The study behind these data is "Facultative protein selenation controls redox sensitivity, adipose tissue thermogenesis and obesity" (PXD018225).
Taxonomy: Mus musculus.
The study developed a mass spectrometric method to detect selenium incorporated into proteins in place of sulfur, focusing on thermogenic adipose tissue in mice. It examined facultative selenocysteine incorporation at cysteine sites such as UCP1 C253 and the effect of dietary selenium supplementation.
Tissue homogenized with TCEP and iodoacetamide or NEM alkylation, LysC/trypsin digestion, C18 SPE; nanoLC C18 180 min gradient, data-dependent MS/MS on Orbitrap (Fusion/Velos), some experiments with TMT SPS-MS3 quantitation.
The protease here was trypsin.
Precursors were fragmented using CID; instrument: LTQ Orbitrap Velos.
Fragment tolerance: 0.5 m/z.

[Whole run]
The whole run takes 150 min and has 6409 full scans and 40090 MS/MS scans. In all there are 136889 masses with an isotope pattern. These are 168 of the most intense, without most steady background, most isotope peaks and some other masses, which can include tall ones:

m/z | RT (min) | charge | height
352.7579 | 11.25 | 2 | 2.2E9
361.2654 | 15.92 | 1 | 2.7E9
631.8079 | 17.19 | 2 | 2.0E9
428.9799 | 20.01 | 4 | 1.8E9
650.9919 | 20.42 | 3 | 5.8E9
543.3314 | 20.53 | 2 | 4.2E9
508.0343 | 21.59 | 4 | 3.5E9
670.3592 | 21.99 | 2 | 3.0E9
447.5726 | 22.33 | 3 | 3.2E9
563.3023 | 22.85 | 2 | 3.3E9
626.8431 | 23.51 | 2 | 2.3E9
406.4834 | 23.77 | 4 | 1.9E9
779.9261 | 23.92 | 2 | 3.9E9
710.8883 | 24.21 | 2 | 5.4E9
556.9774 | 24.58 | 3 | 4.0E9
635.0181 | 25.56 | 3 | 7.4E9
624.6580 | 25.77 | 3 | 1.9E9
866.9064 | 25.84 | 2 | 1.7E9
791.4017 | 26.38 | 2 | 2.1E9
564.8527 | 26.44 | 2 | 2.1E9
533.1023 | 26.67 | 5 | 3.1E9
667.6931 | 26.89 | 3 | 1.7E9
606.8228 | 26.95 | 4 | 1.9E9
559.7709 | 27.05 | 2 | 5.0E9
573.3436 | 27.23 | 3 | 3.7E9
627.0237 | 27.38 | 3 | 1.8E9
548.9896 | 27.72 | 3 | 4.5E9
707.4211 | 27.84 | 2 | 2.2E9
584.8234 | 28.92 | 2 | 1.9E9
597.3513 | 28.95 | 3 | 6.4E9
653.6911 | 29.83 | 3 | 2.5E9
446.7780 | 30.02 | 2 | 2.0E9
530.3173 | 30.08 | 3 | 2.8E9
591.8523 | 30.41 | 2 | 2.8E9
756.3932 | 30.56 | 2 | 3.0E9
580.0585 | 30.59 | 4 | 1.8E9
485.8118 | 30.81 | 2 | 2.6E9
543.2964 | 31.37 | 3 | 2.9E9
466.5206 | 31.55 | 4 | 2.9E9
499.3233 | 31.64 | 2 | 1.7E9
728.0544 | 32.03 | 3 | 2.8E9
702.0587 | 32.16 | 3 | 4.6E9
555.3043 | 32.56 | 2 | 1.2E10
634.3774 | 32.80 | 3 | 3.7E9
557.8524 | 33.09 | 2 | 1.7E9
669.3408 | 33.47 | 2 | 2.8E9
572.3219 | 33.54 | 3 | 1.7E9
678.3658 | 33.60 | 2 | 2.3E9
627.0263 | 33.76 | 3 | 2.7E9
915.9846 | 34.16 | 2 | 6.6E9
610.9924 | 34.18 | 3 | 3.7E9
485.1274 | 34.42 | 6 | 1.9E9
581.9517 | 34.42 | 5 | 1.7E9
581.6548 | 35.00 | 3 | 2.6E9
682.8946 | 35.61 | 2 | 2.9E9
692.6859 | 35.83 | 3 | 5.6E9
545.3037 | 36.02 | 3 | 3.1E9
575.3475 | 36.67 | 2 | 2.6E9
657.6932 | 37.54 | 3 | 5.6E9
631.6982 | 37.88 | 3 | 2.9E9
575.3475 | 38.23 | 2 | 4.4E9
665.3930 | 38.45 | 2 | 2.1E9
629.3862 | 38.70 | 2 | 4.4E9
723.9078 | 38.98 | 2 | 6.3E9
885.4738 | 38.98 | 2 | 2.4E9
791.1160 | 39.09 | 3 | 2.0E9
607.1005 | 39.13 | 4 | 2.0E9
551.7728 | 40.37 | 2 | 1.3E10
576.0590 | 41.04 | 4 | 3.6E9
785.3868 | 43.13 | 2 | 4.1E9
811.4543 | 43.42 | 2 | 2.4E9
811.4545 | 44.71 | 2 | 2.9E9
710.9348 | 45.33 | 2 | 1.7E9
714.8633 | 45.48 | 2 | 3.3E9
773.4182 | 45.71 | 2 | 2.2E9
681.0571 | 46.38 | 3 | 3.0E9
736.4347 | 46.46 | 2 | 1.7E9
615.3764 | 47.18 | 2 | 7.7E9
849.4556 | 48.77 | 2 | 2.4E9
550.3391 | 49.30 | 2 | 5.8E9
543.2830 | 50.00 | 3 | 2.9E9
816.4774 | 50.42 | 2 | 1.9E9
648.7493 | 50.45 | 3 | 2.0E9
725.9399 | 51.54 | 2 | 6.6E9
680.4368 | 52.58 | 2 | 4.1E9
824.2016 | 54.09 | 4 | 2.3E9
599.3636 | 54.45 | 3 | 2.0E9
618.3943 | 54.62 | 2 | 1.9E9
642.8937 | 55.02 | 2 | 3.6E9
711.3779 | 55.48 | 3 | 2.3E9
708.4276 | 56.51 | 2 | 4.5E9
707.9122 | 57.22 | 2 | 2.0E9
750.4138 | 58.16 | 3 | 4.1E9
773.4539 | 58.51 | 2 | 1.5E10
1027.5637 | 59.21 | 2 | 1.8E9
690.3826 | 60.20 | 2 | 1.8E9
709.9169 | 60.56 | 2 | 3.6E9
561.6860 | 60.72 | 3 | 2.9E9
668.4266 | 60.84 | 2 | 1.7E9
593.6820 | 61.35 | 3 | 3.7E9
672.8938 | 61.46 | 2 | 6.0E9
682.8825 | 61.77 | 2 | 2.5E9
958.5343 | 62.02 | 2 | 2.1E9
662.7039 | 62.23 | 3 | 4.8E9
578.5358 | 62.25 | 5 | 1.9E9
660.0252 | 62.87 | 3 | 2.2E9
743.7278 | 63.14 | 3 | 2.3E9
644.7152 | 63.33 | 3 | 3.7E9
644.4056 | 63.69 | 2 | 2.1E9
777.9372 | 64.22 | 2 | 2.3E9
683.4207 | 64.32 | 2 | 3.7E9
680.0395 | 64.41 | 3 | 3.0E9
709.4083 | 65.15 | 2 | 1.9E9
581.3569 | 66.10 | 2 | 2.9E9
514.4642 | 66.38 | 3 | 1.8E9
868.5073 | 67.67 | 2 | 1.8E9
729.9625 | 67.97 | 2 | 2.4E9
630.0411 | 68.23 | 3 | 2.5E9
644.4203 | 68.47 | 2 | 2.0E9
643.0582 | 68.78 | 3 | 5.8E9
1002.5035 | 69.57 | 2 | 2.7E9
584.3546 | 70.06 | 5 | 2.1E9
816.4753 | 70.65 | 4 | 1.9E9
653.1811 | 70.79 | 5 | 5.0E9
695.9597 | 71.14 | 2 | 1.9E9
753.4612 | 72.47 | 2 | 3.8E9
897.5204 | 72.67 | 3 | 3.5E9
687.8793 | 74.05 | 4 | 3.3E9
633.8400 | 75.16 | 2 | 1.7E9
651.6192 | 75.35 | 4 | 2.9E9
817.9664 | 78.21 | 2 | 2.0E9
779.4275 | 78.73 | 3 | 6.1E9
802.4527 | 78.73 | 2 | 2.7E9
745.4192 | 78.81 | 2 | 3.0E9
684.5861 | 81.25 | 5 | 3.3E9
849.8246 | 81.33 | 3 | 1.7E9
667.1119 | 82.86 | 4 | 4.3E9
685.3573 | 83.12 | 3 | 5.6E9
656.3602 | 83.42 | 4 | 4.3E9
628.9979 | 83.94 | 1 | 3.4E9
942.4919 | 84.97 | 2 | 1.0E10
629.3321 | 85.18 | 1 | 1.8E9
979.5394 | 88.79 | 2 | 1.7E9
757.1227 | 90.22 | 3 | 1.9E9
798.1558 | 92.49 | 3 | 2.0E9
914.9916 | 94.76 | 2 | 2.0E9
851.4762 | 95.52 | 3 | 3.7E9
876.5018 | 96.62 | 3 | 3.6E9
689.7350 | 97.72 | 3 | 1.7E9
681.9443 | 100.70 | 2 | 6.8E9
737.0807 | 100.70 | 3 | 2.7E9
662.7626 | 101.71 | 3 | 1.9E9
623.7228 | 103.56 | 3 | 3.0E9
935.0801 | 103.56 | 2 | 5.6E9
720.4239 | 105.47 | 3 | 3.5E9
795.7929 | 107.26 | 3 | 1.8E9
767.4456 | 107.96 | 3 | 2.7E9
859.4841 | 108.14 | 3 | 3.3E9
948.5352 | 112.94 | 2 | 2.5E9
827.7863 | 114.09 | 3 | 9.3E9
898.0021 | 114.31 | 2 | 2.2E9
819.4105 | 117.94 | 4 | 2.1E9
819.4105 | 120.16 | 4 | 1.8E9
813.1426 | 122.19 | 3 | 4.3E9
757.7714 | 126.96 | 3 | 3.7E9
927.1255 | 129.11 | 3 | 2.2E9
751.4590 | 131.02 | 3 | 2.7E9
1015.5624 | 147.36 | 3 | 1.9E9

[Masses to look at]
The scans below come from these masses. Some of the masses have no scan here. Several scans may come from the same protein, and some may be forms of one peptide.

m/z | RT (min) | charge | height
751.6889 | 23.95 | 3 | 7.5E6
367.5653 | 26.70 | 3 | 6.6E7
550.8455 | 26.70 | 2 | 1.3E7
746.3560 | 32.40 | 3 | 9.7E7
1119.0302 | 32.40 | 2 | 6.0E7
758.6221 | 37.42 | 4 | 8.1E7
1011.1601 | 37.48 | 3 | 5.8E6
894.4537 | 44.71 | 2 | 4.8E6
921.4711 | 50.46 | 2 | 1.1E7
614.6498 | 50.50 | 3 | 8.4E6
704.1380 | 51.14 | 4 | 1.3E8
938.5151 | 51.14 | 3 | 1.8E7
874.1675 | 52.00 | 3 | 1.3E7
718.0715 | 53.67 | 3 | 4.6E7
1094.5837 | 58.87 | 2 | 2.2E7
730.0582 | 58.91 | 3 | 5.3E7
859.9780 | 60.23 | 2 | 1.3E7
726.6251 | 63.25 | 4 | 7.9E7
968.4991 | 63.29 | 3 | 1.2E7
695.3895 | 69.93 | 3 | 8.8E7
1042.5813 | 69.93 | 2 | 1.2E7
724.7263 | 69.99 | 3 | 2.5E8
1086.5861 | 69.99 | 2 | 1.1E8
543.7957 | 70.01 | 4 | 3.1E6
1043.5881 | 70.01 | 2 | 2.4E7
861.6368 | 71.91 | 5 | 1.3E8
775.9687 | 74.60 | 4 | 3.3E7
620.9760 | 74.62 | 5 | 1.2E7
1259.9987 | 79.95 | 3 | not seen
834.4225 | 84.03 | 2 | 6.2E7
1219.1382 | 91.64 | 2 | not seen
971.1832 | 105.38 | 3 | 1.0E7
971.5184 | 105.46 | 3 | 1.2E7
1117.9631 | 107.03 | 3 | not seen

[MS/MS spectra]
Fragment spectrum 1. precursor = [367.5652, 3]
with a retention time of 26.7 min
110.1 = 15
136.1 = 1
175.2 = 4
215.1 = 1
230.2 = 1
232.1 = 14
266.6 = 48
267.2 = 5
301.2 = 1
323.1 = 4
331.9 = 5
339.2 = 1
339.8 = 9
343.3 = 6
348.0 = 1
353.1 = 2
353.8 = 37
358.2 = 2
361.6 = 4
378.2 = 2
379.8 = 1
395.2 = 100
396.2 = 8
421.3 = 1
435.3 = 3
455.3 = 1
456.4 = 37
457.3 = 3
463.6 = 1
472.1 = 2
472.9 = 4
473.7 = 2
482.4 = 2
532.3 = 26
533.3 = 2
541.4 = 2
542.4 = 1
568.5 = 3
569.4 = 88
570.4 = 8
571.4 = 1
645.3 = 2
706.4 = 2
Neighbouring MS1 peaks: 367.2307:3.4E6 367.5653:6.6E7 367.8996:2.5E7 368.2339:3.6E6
Annotation: 175.2 = y1; 232.1 = y2; 395.2 = y3; 532.3 = y4; 266.6 = y4++; 645.3 = y5; 323.1 = y5++; 343.3 = b1; 456.4 = b2; 569.4 = b3; 706.4 = b4; 353.8 = b4++; 435.3 = b5++; 378.2 = y3-NH3; 541.4 = a3; 361.6 = p-H2O+++; 110.1 = immonium H; 396.2 = y3 M+1; 457.3 = b2 M+1; 533.3 = y4 M+1; 570.4 = b3 M+1
Matches:
1) [+229.1629]-LLLHYGR (0.99)

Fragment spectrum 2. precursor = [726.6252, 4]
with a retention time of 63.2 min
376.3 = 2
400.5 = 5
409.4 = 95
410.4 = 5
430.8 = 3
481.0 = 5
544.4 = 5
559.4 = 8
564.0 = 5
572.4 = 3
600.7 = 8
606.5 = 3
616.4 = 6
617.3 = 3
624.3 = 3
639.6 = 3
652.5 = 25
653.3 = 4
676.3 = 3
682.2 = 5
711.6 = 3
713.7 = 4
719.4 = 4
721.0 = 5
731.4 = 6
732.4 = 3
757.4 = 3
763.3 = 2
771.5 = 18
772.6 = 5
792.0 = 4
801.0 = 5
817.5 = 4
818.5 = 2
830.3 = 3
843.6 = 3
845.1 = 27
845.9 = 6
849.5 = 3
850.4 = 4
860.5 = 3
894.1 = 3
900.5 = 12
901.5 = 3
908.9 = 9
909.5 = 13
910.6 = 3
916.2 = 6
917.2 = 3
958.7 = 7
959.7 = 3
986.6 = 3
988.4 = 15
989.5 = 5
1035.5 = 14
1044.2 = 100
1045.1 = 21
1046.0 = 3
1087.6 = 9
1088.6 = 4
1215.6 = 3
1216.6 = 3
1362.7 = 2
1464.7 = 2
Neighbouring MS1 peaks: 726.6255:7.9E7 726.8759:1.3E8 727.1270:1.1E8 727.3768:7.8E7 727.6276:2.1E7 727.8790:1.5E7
Annotation: 376.3 = y1; 817.5 = y5; 409.4 = y5++; 652.5 = y9++; 721.0 = y10++; 771.5 = y11++; 845.1 = y12++; 908.9 = y13++; 958.7 = y14++; 616.4 = b3; 731.4 = b4; 860.5 = b5; 988.4 = b6; 1087.6 = b7; 1215.6 = b8; 1362.7 = b9; 801.0 = b11++; 894.1 = b12++; 1044.2 = b15++; 572.4 = y3-NH3; 1035.5 = b15-NH3++ or b15-H2O++; 617.3 = b3 M+1; 818.5 = y5 M+1; 989.5 = b6 M+1; 1088.6 = b7 M+1; 1216.6 = b8 M+1
Matches:
1) [+229.1629]-WTVDEQVQFTHWNADMPGRK[+229.1629] (0.99)

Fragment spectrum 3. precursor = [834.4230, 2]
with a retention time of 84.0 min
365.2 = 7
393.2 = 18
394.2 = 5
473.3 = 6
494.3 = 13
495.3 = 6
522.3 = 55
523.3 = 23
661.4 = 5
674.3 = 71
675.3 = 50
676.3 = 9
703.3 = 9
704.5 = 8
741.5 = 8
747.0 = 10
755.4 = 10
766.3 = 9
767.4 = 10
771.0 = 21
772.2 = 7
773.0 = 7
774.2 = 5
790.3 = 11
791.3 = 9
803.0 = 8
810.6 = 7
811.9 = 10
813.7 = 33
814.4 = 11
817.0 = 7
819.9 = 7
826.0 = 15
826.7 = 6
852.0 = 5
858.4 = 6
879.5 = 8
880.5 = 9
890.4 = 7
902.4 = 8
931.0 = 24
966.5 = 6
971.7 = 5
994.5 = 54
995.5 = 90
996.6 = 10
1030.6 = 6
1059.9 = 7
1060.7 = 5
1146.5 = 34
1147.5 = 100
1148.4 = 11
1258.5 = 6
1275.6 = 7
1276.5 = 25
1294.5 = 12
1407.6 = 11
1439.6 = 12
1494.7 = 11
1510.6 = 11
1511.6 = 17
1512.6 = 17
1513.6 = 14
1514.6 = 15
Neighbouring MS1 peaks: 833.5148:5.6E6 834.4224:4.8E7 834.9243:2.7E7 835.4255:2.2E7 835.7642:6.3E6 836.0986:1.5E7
Annotation: 674.3 = y5; 902.4 = y7; 1146.5 = y9; 393.2 = b1; 522.3 = b2; 766.3 = b4; 879.5 = b5; 994.5 = b6; 1258.5 = y10-NH3; 365.2 = a1; 494.3 = a2; 966.5 = a6; 394.2 = b1 M+1; 523.3 = b2 M+1
Matches:
1) [+229.1629]-YEPFLDC[+125.0477]ALSR (0.99)

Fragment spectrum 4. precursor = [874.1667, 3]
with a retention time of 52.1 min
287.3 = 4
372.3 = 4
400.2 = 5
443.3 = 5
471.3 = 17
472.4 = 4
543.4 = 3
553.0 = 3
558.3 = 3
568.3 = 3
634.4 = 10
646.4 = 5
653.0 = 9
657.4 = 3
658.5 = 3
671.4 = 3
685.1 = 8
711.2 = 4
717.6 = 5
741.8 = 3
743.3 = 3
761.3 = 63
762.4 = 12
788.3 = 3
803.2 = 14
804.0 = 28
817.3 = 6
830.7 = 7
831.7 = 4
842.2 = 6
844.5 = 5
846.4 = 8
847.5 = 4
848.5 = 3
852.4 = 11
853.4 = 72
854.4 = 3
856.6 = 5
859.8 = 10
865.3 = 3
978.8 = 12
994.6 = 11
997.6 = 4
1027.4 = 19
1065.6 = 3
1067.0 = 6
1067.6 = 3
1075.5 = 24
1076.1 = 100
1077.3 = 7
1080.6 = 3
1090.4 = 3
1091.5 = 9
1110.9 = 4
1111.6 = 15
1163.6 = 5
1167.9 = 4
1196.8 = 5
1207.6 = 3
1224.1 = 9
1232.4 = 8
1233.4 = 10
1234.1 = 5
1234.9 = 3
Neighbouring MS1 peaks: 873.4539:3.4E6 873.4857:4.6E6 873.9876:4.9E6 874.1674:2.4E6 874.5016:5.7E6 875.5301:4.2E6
Annotation: 634.4 = y6; 978.8 = y19++; 1027.4 = y20++; 685.1 = y20+++; 1075.5 = y21++; 1167.9 = y23++; 287.3 = b1; 400.2 = b2; 471.3 = b3; 568.3 = b4; 1091.5 = b20++; 1224.1 = b23++; 372.3 = a2; 443.3 = a3; 653.0 = y12++ or y19+++; 472.4 = b3 M+1
Matches:
1) [+229.1629]-GLAPPPPTSATPSLLSNRPPPPAR (0.99)

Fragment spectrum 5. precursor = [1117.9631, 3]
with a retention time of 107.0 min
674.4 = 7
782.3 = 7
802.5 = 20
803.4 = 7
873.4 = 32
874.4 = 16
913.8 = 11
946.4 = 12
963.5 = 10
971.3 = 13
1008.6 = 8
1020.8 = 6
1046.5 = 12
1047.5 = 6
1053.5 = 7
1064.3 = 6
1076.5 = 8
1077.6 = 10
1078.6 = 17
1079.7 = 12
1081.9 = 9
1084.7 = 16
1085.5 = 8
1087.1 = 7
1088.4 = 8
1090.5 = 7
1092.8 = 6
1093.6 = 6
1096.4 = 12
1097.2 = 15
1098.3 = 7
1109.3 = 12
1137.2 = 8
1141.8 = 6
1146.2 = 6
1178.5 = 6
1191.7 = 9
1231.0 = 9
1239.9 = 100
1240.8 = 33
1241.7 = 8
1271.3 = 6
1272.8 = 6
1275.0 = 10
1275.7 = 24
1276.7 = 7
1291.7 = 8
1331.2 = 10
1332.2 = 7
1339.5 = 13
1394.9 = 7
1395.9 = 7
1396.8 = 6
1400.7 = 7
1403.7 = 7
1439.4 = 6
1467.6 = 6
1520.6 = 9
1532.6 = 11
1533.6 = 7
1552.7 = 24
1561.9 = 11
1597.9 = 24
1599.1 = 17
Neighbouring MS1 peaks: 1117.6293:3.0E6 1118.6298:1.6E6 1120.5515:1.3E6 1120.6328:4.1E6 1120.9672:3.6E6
Annotation: 1078.6 = y9; 1008.6 = y17++; 1093.6 = y19++; 1191.7 = y21++; 1239.9 = y22++; 1275.7 = y23++; 1339.5 = y24++; 1439.4 = y26++; 674.4 = b5; 802.5 = b6; 873.4 = b7; 1532.6 = b27++; 963.5 = y8-H2O; 1084.7 = y19-H2O++; 803.4 = b6 M+1; 874.4 = b7 M+1; 1079.7 = y9 M+1
Matches:
1) [+229.1629]-GMGAQQAPPVLGPILEEQ[+0.9840]ARPPQNLLQLR (0.25)
2) [+229.1629]-GMGAQQAPPVLGPILEEQARPPQNLLQLR as its M+1 isotope (0.25)
3) [+229.1629]-GMGAQQAPPVLGPILEEQARPPQN[+0.9840]LLQLR (0.20)
4) [+229.1629]-GMGAQQAPPVLGPILEEQARPPQNLLQ[+0.9840]LR (0.10)
5) something else (0.20)

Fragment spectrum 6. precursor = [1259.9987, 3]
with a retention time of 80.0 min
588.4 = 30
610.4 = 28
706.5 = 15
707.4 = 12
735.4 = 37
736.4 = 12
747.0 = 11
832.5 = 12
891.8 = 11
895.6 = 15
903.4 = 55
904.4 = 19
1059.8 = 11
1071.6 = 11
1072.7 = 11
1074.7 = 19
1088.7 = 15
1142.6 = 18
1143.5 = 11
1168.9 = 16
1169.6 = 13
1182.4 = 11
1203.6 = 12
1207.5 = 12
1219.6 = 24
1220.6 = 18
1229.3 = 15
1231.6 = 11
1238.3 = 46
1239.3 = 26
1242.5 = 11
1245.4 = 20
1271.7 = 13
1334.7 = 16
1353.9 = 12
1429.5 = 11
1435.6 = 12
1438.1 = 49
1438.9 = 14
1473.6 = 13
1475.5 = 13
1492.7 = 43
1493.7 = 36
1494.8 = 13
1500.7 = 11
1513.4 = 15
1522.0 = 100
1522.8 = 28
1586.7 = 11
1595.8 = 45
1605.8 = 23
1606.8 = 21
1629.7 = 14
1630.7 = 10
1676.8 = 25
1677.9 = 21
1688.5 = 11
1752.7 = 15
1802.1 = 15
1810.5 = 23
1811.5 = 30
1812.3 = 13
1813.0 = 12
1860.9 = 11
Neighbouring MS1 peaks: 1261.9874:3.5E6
Annotation: 1219.6 = y8; 610.4 = y8++; 1334.7 = y9; 1435.6 = y10; 1492.7 = y11; 747.0 = y11++; 1605.8 = y12; 1676.8 = y13; 895.6 = y14++; 1860.9 = y15; 1074.7 = y18++; 1203.6 = y21++; 1353.9 = y24++; 1438.1 = y26++; 1473.6 = y27++; 1522.0 = y28++; 1595.8 = y29++; 588.4 = b3; 735.4 = b4; 832.5 = b5; 903.4 = b6; 1071.6 = b8; 1142.6 = b9; 1271.7 = b10; 1500.7 = b13; 1629.7 = b14; 1802.1 = b31++; 736.4 = b4 M+1; 904.4 = b6 M+1; 1143.5 = b9 M+1; 1220.6 = y8 M+1; 1493.7 = y11 M+1; 1606.8 = y12 M+1; 1630.7 = b14 M+1; 1677.9 = y13 M+1
Matches:
1) [+229.1629]-TQEFPAPAAETGAETSVALALGTDTQK[+229.1629]TEEVR as its M+1 isotope (0.99)

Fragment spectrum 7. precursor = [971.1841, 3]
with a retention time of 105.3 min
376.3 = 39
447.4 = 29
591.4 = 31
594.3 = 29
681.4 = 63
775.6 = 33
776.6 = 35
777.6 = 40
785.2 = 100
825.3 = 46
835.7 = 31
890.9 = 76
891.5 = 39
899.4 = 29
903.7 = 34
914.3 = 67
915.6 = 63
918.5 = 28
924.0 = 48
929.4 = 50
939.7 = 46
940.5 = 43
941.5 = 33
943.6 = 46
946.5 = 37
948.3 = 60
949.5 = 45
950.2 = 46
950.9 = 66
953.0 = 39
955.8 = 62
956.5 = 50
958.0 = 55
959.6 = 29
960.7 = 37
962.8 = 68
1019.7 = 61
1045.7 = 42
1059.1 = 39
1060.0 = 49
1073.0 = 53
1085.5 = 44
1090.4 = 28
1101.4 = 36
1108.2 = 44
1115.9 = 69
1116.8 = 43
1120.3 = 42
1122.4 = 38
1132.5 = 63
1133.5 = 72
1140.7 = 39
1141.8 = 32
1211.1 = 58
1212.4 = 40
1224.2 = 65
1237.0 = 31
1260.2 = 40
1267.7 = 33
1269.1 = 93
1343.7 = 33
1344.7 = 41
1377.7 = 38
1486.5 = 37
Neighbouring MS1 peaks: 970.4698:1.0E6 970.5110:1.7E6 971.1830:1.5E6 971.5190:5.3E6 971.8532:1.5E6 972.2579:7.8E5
Annotation: 376.3 = y1; 447.4 = y2; 594.3 = y3; 681.4 = y4; 1085.5 = y8; 890.9 = y15++; 1211.1 = y21++; 1260.2 = y22++; 591.4 = b3; 775.6 = b5; 903.7 = b6; 1132.5 = b8; 914.3 = b15++; 1269.1 = b22++; 785.2 = y13++ or b13++; 1343.7 = y10 or b10
Matches:
1) [+229.1629]-YVVALQDNPNPAGEESGFLSFAK[+229.1629] (0.99)

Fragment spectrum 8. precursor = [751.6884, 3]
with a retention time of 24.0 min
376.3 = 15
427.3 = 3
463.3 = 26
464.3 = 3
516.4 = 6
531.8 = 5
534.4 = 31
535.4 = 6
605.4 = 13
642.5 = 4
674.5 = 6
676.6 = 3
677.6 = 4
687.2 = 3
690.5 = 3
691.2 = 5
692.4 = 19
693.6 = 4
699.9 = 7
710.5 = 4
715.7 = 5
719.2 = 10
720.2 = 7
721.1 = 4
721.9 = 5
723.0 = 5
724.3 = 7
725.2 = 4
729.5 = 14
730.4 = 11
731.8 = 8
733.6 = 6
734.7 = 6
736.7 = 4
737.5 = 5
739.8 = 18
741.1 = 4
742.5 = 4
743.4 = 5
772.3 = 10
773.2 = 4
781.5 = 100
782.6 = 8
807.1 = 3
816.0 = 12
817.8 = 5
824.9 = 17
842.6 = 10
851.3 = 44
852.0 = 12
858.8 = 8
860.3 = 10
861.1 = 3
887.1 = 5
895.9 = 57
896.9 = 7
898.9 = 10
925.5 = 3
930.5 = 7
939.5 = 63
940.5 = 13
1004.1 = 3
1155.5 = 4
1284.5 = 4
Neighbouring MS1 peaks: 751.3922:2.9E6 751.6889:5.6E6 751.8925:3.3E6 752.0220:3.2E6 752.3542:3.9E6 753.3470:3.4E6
Annotation: 376.3 = y1; 463.3 = y2; 534.4 = y3; 605.4 = y4; 692.4 = y5; 729.5 = y11++; 1155.5 = b8; 1284.5 = b9; 699.9 = b10++; 781.5 = b11++; 824.9 = b12++; 939.5 = b15++; 772.3 = b11-H2O++; 816.0 = b12-H2O++; 860.3 = b13++ or y13++; 693.6 = y5 M+1
Matches:
1) [+229.1629]-SFANM[+15.9949]DDEENYSAASK[+229.1629] (0.99)

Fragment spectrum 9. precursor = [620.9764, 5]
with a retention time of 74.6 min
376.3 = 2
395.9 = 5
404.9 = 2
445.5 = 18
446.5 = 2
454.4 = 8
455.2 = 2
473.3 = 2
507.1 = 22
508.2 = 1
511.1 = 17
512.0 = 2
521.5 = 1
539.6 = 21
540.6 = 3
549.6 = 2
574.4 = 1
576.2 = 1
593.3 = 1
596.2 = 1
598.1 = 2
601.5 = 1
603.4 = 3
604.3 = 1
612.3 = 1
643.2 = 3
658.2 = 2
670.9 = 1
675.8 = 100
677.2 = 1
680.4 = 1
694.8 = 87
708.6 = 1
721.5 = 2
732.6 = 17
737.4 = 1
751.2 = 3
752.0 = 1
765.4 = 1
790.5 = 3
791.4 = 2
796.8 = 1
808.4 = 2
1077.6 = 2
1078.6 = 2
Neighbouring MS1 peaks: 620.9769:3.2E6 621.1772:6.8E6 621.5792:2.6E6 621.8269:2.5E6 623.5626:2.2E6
Annotation: 603.4 = y5; 643.2 = y15+++; 694.8 = y17+++; 732.6 = y18+++; 454.4 = b7++; 539.6 = b9++; 790.5 = b6-H2O; 511.1 = b3 or b8++; 675.8 = b12-H2O++ or y16+++; 604.3 = y5 M+1; 791.4 = b6-H2O M+1
Matches:
1) [+229.1629]-ALPPLSVLGPPPPK[+229.1629]PNRPPNVDLTR (0.90)

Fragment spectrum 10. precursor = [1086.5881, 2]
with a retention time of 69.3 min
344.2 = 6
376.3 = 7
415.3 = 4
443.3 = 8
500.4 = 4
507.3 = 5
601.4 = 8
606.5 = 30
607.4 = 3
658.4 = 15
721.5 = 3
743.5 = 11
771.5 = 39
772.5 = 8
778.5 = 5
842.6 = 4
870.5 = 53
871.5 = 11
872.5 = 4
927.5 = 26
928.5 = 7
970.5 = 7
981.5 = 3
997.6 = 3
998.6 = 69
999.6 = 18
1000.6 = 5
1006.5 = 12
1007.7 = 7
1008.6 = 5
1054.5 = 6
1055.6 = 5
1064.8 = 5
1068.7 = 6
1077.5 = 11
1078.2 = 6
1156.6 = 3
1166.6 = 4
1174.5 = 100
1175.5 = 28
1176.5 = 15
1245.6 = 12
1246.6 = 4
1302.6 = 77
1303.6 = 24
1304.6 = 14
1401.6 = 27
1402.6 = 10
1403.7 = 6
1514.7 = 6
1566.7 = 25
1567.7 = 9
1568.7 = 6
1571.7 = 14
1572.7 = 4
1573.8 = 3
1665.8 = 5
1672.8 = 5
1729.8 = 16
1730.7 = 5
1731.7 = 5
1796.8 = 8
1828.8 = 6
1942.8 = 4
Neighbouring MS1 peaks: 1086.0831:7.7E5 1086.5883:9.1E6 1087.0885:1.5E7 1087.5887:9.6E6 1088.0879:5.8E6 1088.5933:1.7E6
Annotation: 376.3 = y1; 507.3 = y2; 606.5 = y3; 721.5 = y4; 778.5 = y5; 1006.5 = y6; 1174.5 = y8; 1245.6 = y9; 1302.6 = y10; 1401.6 = y11; 1514.7 = y12; 1571.7 = y13; 1672.8 = y14; 1729.8 = y15; 1828.8 = y16; 344.2 = b1; 443.3 = b2; 500.4 = b3; 601.4 = b4; 658.4 = b5; 771.5 = b6; 870.5 = b7; 927.5 = b8; 998.6 = b9; 1166.6 = b11; 1566.7 = b14; 1665.8 = b15; 1796.8 = b16; 1156.6 = y8-H2O; 981.5 = b9-NH3; 415.3 = a2; 743.5 = a6; 842.6 = a7; 970.5 = a9; 607.4 = y3 M+1; 772.5 = b6 M+1; 871.5 = b7 M+1; 928.5 = b8 M+1; 999.6 = b9 M+1; 1007.7 = y6 M+1; 1175.5 = y8 M+1; 1246.6 = y9 M+1; 1303.6 = y10 M+1; 1402.6 = y11 M+1; 1567.7 = b14 M+1; 1572.7 = y13 M+1; 1730.7 = y15 M+1
Matches:
1) [+229.1629]-NVGTGLVGAPAC[+125.0477]GDVMK[+229.1629] (0.99)

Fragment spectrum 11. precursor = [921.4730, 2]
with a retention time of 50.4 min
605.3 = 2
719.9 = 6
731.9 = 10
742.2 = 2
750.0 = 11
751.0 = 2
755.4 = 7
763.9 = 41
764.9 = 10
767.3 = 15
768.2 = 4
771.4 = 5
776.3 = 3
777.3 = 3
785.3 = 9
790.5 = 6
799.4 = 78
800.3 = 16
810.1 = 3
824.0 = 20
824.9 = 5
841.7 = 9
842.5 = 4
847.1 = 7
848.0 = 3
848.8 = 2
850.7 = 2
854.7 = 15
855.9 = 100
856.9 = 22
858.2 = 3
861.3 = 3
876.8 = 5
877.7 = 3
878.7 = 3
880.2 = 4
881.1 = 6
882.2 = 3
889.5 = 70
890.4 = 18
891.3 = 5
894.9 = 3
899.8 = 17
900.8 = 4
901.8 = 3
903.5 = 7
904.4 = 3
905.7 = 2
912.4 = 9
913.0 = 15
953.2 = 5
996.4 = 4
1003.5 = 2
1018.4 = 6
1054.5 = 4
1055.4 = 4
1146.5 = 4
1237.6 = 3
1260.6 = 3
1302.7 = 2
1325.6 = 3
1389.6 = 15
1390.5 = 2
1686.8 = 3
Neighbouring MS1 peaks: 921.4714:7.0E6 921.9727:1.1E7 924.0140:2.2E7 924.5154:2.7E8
Annotation: 1237.6 = y11; 605.3 = b3; 776.3 = b5; 889.5 = b6; 1018.4 = b7; 1146.5 = b8; 1260.6 = b9; 1389.6 = b10; 763.9 = b11++; 799.4 = b12++; 855.9 = b13++; 861.3 = a6; 912.4 = p-H2O++; 890.4 = b6 M+1; 1390.5 = b10 M+1
Matches:
1) [+229.1629]-DLM[+15.9949]GNIEQNEHAII (0.99)

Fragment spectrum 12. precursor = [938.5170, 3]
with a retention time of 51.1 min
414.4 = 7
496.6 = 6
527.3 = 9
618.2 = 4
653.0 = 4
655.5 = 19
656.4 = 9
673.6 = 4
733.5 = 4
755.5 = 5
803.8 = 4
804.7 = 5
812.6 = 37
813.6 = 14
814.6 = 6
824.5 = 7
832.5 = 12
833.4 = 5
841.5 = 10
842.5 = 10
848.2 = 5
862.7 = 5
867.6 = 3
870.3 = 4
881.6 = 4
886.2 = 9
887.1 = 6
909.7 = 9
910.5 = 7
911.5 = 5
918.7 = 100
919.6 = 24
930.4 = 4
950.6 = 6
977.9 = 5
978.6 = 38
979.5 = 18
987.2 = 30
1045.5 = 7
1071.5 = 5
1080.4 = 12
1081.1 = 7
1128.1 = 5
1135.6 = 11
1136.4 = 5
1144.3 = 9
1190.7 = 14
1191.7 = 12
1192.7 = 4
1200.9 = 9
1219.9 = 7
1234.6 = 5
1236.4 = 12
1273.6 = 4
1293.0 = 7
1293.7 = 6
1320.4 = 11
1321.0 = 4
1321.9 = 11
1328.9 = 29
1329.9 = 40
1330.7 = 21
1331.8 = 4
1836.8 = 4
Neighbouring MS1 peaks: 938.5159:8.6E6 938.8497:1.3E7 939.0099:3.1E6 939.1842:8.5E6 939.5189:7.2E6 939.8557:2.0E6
Annotation: 733.5 = y2; 862.7 = y3; 1234.6 = y6; 755.5 = y8++; 812.6 = y9++; 870.3 = y10++; 918.7 = y11++; 987.2 = y12++; 1080.4 = y13++; 1144.3 = y14++; 1200.9 = y15++; 1236.4 = y16++; 414.4 = b2; 527.3 = b3; 655.5 = b4; 841.5 = b5; 978.6 = b6; 1190.7 = b8; 653.0 = b9++; 1219.9 = b16++; 909.7 = y11-H2O++; 950.6 = a6; 656.4 = b4 M+1; 979.5 = b6 M+1; 1191.7 = b8 M+1
Matches:
1) [+229.1629]-LALQWHPDNFQNEEEK[+229.1629]K[+229.1629] (0.99)

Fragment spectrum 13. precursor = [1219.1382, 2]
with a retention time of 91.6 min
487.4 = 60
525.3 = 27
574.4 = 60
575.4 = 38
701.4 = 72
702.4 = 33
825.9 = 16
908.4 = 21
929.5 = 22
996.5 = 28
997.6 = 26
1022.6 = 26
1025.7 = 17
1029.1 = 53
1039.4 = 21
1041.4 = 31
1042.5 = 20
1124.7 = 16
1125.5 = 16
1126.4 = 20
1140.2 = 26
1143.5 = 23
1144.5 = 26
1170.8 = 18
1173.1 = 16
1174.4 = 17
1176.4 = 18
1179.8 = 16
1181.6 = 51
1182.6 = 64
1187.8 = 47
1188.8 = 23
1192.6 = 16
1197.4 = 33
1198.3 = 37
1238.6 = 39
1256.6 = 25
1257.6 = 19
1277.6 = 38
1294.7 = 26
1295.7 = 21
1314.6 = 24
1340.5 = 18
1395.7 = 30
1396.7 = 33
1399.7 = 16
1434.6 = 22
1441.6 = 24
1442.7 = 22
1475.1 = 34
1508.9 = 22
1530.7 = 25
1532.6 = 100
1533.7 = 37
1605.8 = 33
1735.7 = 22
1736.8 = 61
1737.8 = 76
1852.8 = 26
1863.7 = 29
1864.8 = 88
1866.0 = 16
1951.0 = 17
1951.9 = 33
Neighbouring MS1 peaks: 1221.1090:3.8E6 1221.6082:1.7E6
Annotation: 574.4 = y3; 996.5 = y6; 1124.7 = y7; 1181.6 = y8; 1294.7 = y9; 1395.7 = y10; 1508.9 = y11; 1736.8 = y12; 1951.0 = y14; 487.4 = b3; 701.4 = b5; 929.5 = b6; 1042.5 = b7; 1143.5 = b8; 1256.6 = b9; 1441.6 = b11; 1735.7 = b13; 1863.7 = b14; 1277.6 = y9-NH3; 1238.6 = b9-H2O; 1257.6 = b9 M+1; 1295.7 = y9 M+1; 1442.7 = b11 M+1; 1737.8 = y12 M+1
Matches:
1) [+229.1629]-AADVDC[+125.0477]LTLGQYMQPTK[+229.1629] (0.99)

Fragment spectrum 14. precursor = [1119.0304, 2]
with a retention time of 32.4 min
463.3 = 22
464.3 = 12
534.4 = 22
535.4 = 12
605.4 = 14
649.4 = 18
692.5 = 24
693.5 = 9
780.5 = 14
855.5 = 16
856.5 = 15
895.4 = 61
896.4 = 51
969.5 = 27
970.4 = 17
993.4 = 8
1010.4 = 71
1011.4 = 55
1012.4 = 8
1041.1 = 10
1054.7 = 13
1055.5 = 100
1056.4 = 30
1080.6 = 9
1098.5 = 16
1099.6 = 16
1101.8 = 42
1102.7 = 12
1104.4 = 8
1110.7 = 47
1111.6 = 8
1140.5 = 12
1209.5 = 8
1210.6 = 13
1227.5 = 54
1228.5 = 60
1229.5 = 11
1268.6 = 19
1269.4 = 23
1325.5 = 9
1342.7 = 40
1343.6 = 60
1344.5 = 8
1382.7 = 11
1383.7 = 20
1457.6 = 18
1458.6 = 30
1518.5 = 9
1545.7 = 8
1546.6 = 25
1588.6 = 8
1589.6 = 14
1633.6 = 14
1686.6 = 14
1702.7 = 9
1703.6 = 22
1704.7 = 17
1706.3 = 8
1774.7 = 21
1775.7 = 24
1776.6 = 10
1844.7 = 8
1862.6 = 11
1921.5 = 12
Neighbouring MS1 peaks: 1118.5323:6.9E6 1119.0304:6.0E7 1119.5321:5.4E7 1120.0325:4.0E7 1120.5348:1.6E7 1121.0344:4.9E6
Compared with scan 8, this peptide measures about 16.00 Da lighter. The peaks in common include that scan's y2, y3, y4 and y5. Shifted by that mass: scan 8's b9 to 1268.6.
Annotation: 463.3 = y2; 534.4 = y3; 605.4 = y4; 692.5 = y5; 855.5 = y6; 969.5 = y7; 1098.5 = y8; 1227.5 = y9; 1342.7 = y10; 1457.6 = y11; 1588.6 = y12; 1702.7 = y13; 464.3 = b2; 535.4 = b3; 649.4 = b4; 780.5 = b5; 895.4 = b6; 1010.4 = b7; 1268.6 = b9; 1382.7 = b10; 1545.7 = b11; 1703.6 = b13; 1774.7 = b14; 1080.6 = y8-H2O; 1210.6 = y9-NH3; 993.4 = b7-NH3; 1686.6 = b13-NH3; 1844.7 = b15-NH3; 693.5 = y5 M+1; 970.4 = y7 M+1; 1011.4 = b7 M+1; 1704.7 = b13 M+1; 1775.7 = b14 M+1
Matches:
1) [+229.1629]-SFANMDDEENYSAASK[+229.1629] (0.99)

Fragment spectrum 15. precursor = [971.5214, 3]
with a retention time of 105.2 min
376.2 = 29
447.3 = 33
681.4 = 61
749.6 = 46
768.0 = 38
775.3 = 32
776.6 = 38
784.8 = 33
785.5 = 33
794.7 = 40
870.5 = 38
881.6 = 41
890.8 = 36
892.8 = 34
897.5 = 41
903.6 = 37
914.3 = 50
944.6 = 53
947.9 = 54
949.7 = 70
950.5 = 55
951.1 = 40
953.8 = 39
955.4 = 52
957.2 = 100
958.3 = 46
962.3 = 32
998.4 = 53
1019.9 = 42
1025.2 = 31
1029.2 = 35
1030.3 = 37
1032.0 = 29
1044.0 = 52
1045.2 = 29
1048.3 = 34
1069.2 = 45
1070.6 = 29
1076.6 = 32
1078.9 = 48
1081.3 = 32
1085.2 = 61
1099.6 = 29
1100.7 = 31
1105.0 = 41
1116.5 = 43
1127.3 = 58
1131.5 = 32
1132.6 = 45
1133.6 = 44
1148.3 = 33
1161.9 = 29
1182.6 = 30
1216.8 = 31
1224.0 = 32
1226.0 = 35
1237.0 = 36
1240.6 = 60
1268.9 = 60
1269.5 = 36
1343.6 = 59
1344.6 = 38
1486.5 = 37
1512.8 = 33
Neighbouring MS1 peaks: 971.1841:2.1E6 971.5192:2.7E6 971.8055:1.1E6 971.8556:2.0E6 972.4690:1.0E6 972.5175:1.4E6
Annotation: 376.2 = y1; 447.3 = y2; 681.4 = y4; 998.4 = y7; 1343.6 = y10; 784.8 = y13++; 890.8 = y15++; 947.9 = y16++; 1161.9 = y20++; 775.3 = b5; 903.6 = b6; 1132.6 = b8; 1512.8 = b12; 785.5 = b13++; 914.3 = b15++; 1116.5 = b19++; 1268.9 = b22++
Matches:
1) [+229.1629]-YVVALQDNPN[+0.9840]PAGEESGFLSFAK[+229.1629] (0.45)
2) [+229.1629]-YVVALQDN[+0.9840]PNPAGEESGFLSFAK[+229.1629] (0.30)
3) [+229.1629]-YVVALQDNPNPAGEESGFLSFAK[+229.1629] as its M+1 isotope (0.15)

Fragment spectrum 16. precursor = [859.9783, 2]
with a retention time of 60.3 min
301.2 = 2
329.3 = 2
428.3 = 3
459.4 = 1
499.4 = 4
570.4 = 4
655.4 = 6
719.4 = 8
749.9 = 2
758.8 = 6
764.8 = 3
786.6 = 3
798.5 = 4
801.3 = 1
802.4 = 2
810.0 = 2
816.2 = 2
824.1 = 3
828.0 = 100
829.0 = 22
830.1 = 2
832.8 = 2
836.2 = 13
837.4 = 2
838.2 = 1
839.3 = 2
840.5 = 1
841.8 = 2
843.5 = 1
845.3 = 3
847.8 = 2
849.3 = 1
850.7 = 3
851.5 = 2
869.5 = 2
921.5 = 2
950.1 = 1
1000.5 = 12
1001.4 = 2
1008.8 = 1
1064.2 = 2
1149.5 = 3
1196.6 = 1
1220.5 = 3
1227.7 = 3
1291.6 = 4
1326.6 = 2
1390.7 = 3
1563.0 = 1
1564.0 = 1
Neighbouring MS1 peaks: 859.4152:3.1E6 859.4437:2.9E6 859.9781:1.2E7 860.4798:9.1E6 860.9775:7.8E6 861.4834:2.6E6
Annotation: 719.4 = y4; 1149.5 = y7; 1220.5 = y8; 1291.6 = y9; 1390.7 = y10; 329.3 = b1; 428.3 = b2; 499.4 = b3; 570.4 = b4; 798.5 = b5; 869.5 = b6; 1000.5 = b7; 1196.6 = b9; 1001.4 = b7 M+1
Matches:
1) [+229.1629]-VVAAC[+125.0477]AMPVM[+15.9949]K[+229.1629] (0.99)

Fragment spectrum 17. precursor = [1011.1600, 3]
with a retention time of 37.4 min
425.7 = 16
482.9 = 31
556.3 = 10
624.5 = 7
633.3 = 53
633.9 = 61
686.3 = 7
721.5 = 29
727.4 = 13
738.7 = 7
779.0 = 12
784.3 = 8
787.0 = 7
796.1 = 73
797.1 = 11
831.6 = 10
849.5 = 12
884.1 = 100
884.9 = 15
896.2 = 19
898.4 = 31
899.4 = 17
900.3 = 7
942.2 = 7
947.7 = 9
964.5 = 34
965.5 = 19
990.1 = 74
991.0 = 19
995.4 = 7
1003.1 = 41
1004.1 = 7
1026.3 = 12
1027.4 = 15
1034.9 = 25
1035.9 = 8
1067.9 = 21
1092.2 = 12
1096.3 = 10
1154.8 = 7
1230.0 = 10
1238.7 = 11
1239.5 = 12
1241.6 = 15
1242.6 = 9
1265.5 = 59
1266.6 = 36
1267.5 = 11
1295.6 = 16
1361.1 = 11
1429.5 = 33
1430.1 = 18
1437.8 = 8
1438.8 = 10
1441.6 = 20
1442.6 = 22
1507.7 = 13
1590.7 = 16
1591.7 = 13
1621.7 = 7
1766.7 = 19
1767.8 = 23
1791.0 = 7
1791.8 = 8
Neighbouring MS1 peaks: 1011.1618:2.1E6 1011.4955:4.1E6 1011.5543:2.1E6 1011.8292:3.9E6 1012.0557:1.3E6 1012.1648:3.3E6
Annotation: 556.3 = y4; 727.4 = y6; 784.3 = y7; 898.4 = y9; 1026.3 = y10; 1241.6 = y12; 686.3 = y13++; 1441.6 = y14; 721.5 = y14++; 779.0 = y15++; 1766.7 = y17; 884.1 = y17++; 1034.9 = y20++; 1092.2 = y21++; 849.5 = b3; 964.5 = b4; 482.9 = b4++; 1265.5 = b7; 633.3 = b7++; 738.7 = b9++; 1590.7 = b10; 796.1 = b10++; 831.6 = b11++; 1791.0 = b12; 896.2 = b12++; 1067.9 = b15++; 1096.3 = b16++; 1238.7 = b20++; 1361.1 = b22++; 1429.5 = b23++; 1230.0 = b20-NH3++ or b20-H2O++; 899.4 = y9 M+1; 965.5 = b4 M+1; 1242.6 = y12 M+1; 1266.6 = b7 M+1; 1442.6 = y14 M+1; 1591.7 = b10 M+1; 1767.8 = y17 M+1
Matches:
1) [+229.1629]-K[+229.1629]FDDGEDPLDAESQQGGGGNPFHR (0.99)

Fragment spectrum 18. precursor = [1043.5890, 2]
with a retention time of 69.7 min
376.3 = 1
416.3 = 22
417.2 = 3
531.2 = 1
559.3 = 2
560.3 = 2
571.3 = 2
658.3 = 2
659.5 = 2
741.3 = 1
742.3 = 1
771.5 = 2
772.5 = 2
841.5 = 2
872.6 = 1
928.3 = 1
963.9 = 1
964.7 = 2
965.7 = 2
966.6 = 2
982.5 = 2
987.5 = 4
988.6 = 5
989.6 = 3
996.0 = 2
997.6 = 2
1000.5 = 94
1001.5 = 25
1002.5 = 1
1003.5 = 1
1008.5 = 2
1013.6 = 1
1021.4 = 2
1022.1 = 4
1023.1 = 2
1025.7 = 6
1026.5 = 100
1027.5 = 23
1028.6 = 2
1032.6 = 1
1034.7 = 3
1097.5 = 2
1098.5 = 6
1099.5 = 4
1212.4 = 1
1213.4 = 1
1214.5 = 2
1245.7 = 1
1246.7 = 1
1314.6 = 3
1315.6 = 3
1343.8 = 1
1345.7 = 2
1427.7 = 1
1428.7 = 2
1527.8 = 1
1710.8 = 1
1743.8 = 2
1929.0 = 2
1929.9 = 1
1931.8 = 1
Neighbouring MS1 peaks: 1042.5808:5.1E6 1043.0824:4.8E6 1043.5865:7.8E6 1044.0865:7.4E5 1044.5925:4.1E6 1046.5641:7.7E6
Annotation: 1097.5 = y7; 559.3 = b3; 771.5 = b5; 987.5 = b7
Matches:
1) [+229.1629]-LSEVITDTGVVC[+125.0477]HK[+229.1629] as its M+2 isotope (0.70)
2) something else (0.30)

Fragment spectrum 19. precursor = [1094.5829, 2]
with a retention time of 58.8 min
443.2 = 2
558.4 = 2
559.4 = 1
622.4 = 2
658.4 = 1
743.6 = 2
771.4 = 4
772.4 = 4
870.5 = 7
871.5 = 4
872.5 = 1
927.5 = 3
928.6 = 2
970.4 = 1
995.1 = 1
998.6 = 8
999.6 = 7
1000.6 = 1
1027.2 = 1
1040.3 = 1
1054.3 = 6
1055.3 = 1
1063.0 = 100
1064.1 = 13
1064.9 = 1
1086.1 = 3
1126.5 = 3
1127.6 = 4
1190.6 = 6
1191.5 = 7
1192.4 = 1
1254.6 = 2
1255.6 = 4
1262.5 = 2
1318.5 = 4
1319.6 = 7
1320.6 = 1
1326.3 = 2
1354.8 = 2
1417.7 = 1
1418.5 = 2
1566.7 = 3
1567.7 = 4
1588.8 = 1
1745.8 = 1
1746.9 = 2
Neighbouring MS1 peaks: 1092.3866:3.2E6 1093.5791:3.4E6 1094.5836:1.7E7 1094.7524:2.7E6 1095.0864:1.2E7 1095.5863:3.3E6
Relative to scan 10, the neutral mass is about 15.99 Da heavier. Recurring here: that scan's b2, b6, b7, b8, b9 and b14. Shifted by that mass: scan 10's y3 to 622.4, y8 to 1190.6, y10 to 1318.5.
Annotation: 622.4 = y3; 1190.6 = y8; 1318.5 = y10; 443.2 = b2; 771.4 = b6; 870.5 = b7; 927.5 = b8; 998.6 = b9; 1566.7 = b14; 871.5 = b7 M+1; 928.6 = b8 M+1
Matches:
1) [+229.1629]-NVGTGLVGAPAC[+125.0477]GDVM[+15.9949]K[+229.1629] (0.90)

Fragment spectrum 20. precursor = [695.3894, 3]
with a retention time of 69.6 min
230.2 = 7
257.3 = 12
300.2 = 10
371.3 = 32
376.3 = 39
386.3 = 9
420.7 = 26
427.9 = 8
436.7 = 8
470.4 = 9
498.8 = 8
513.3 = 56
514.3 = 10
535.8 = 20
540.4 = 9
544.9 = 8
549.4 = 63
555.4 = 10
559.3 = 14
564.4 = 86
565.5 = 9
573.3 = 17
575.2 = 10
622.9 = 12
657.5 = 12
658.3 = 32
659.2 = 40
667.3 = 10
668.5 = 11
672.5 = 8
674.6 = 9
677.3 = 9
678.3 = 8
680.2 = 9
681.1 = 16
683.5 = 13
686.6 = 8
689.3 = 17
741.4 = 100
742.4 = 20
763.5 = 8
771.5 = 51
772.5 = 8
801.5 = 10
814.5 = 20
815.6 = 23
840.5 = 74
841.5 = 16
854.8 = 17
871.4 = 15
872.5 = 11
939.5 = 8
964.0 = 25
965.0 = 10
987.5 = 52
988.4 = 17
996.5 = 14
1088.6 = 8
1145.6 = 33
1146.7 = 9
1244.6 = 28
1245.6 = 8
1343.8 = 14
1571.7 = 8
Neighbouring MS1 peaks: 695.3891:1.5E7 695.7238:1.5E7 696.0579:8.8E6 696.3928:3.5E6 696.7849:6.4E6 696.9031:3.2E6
Annotation: 376.3 = y1; 513.3 = y2; 257.3 = y2++; 741.4 = y3; 371.3 = y3++; 840.5 = y4; 420.7 = y4++; 939.5 = y5; 996.5 = y6; 498.8 = y6++; 549.4 = y7++; 657.5 = y9++; 763.5 = y11++; 871.4 = y13++; 559.3 = b3; 658.3 = b4; 771.5 = b5; 386.3 = b5++; 436.7 = b6++; 987.5 = b7; 1088.6 = b8; 544.9 = b8++; 1145.6 = b9; 573.3 = b9++; 1244.6 = b10; 622.9 = b10++; 1343.8 = b11; 672.5 = b11++; 1571.7 = b12; 854.8 = b13++; 540.4 = y7-H2O++; 535.8 = b8-H2O++; 564.4 = b9-H2O++; 470.4 = y5++ or y10-H2O+++; 514.3 = y2 M+1; 742.4 = y3 M+1; 772.5 = b5 M+1; 841.5 = y4 M+1; 988.4 = b7 M+1; 1146.7 = b9 M+1; 1245.6 = b10 M+1
Matches:
1) [+229.1629]-LSEVITDTGVVC[+125.0477]HK[+229.1629] (0.99)

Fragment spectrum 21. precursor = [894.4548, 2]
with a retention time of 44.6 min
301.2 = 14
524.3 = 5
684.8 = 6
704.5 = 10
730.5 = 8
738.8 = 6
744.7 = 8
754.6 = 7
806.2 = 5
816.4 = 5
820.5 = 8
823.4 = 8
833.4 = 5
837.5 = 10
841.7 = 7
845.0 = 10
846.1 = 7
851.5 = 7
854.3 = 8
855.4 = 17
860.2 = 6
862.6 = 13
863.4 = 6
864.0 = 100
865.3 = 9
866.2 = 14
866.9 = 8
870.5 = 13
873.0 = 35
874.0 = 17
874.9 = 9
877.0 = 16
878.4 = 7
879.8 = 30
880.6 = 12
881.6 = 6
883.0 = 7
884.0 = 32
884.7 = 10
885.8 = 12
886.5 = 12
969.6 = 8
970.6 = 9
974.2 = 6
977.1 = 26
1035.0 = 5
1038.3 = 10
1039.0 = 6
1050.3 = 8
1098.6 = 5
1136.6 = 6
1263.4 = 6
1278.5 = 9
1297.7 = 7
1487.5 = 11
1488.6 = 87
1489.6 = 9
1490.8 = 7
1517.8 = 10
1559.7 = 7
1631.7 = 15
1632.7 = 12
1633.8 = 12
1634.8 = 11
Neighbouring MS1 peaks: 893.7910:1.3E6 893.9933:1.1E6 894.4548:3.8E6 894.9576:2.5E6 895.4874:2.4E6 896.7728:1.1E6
Annotation: 1487.5 = y13; 744.7 = y13++; 301.2 = b1; 969.6 = b6; 823.4 = b5-NH3; 885.8 = p-H2O++
Matches:
1) [+229.1629]-APLC[+125.0477]TEQFGSGAPR (0.60)
2) something else (0.40)

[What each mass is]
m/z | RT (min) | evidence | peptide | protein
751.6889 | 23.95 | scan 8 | [+229.1629]-SFANM[+15.9949]DDEENYSAASK[+229.1629] | Zw10
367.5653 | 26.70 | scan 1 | [+229.1629]-LLLHYGR | Rasa3
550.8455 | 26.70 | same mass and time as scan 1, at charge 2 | [+229.1629]-LLLHYGR | Rasa3
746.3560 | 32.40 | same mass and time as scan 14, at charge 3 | [+229.1629]-SFANMDDEENYSAASK[+229.1629] | Zw10
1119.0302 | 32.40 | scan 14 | [+229.1629]-SFANMDDEENYSAASK[+229.1629] | Zw10
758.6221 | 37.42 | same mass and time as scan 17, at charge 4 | [+229.1629]-K[+229.1629]FDDGEDPLDAESQQGGGGNPFHR | Dnajc3
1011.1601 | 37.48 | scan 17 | [+229.1629]-K[+229.1629]FDDGEDPLDAESQQGGGGNPFHR | Dnajc3
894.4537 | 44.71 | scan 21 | [+229.1629]-APLC[+125.0477]TEQFGSGAPR (uncertain) | Rusf1, if the peptide is right
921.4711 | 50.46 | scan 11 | [+229.1629]-DLM[+15.9949]GNIEQNEHAII | Mrc1
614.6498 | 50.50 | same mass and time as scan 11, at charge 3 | [+229.1629]-DLM[+15.9949]GNIEQNEHAII | Mrc1
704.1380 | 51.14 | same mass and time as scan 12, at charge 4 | [+229.1629]-LALQWHPDNFQNEEEK[+229.1629]K[+229.1629] | Dnajc3
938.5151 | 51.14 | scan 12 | [+229.1629]-LALQWHPDNFQNEEEK[+229.1629]K[+229.1629] | Dnajc3
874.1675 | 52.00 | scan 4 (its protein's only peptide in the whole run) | [+229.1629]-GLAPPPPTSATPSLLSNRPPPPAR | Wipf2 (rests on one peptide)
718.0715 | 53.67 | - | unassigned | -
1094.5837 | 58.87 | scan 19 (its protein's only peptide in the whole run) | [+229.1629]-NVGTGLVGAPAC[+125.0477]GDVM[+15.9949]K[+229.1629] | Iscu (rests on one peptide)
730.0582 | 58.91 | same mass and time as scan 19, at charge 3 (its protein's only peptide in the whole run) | [+229.1629]-NVGTGLVGAPAC[+125.0477]GDVM[+15.9949]K[+229.1629] | Iscu (rests on one peptide)
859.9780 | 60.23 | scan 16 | [+229.1629]-VVAAC[+125.0477]AMPVM[+15.9949]K[+229.1629] | Ndufs1
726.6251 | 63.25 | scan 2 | [+229.1629]-WTVDEQVQFTHWNADMPGRK[+229.1629] | Mrc1
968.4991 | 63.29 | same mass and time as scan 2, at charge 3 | [+229.1629]-WTVDEQVQFTHWNADMPGRK[+229.1629] | Mrc1
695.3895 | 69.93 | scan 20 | [+229.1629]-LSEVITDTGVVC[+125.0477]HK[+229.1629] | Rasa3
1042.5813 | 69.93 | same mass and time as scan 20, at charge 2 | [+229.1629]-LSEVITDTGVVC[+125.0477]HK[+229.1629] | Rasa3
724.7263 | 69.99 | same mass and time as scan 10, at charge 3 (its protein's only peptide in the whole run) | [+229.1629]-NVGTGLVGAPAC[+125.0477]GDVMK[+229.1629] | Iscu (rests on one peptide)
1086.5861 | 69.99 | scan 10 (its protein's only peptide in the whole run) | [+229.1629]-NVGTGLVGAPAC[+125.0477]GDVMK[+229.1629] | Iscu (rests on one peptide)
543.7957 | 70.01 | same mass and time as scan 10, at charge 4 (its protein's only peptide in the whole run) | [+229.1629]-NVGTGLVGAPAC[+125.0477]GDVMK[+229.1629] | Iscu (rests on one peptide)
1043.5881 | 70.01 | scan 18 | [+229.1629]-LSEVITDTGVVC[+125.0477]HK[+229.1629] as its M+2 isotope (uncertain) | Rasa3, if the peptide is right
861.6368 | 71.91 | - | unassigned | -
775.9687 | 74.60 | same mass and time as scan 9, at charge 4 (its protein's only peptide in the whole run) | [+229.1629]-ALPPLSVLGPPPPK[+229.1629]PNRPPNVDLTR | Fyb1 (rests on one peptide)
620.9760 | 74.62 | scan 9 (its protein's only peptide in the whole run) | [+229.1629]-ALPPLSVLGPPPPK[+229.1629]PNRPPNVDLTR | Fyb1 (rests on one peptide)
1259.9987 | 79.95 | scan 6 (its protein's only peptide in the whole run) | [+229.1629]-TQEFPAPAAETGAETSVALALGTDTQK[+229.1629]TEEVR as its M+1 isotope | Tbc1d10b (rests on one peptide)
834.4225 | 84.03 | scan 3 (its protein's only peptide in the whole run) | [+229.1629]-YEPFLDC[+125.0477]ALSR | Pik3cb (rests on one peptide)
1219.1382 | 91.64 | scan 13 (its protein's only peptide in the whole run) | [+229.1629]-AADVDC[+125.0477]LTLGQYMQPTK[+229.1629] | Lias (rests on one peptide)
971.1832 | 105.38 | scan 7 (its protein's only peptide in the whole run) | [+229.1629]-YVVALQDNPNPAGEESGFLSFAK[+229.1629] | Myo7a (rests on one peptide)
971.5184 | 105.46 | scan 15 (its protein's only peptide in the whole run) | [+229.1629]-YVVALQDNPN[+0.9840]PAGEESGFLSFAK[+229.1629] (uncertain) | Myo7a (rests on one peptide)
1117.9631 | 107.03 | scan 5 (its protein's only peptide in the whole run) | [+229.1629]-GMGAQQAPPVLGPILEEQ[+0.9840]ARPPQNLLQLR (only a guess) | Med25, if the peptide is right (rests on one peptide)

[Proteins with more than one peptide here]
- Scans 1 and 20: 2 peptides of Ras GTPase-activating protein 3 (Rasa3, Q60790). These scans cover residues 133-146 and 341-347 of its 834 residues. Scan 18 may belong here too.
- Scans 2 and 11: 2 peptides of Macrophage mannose receptor 1 (Mrc1, Q61830). These scans cover residues 578-597 and 1443-1456 of its 1456 residues.
- Scans 12 and 17: 2 peptides of DnaJ homolog subfamily C member 3 (Dnajc3, Q91YW3). These scans cover residues 417-433 and 457-480 of its 504 residues.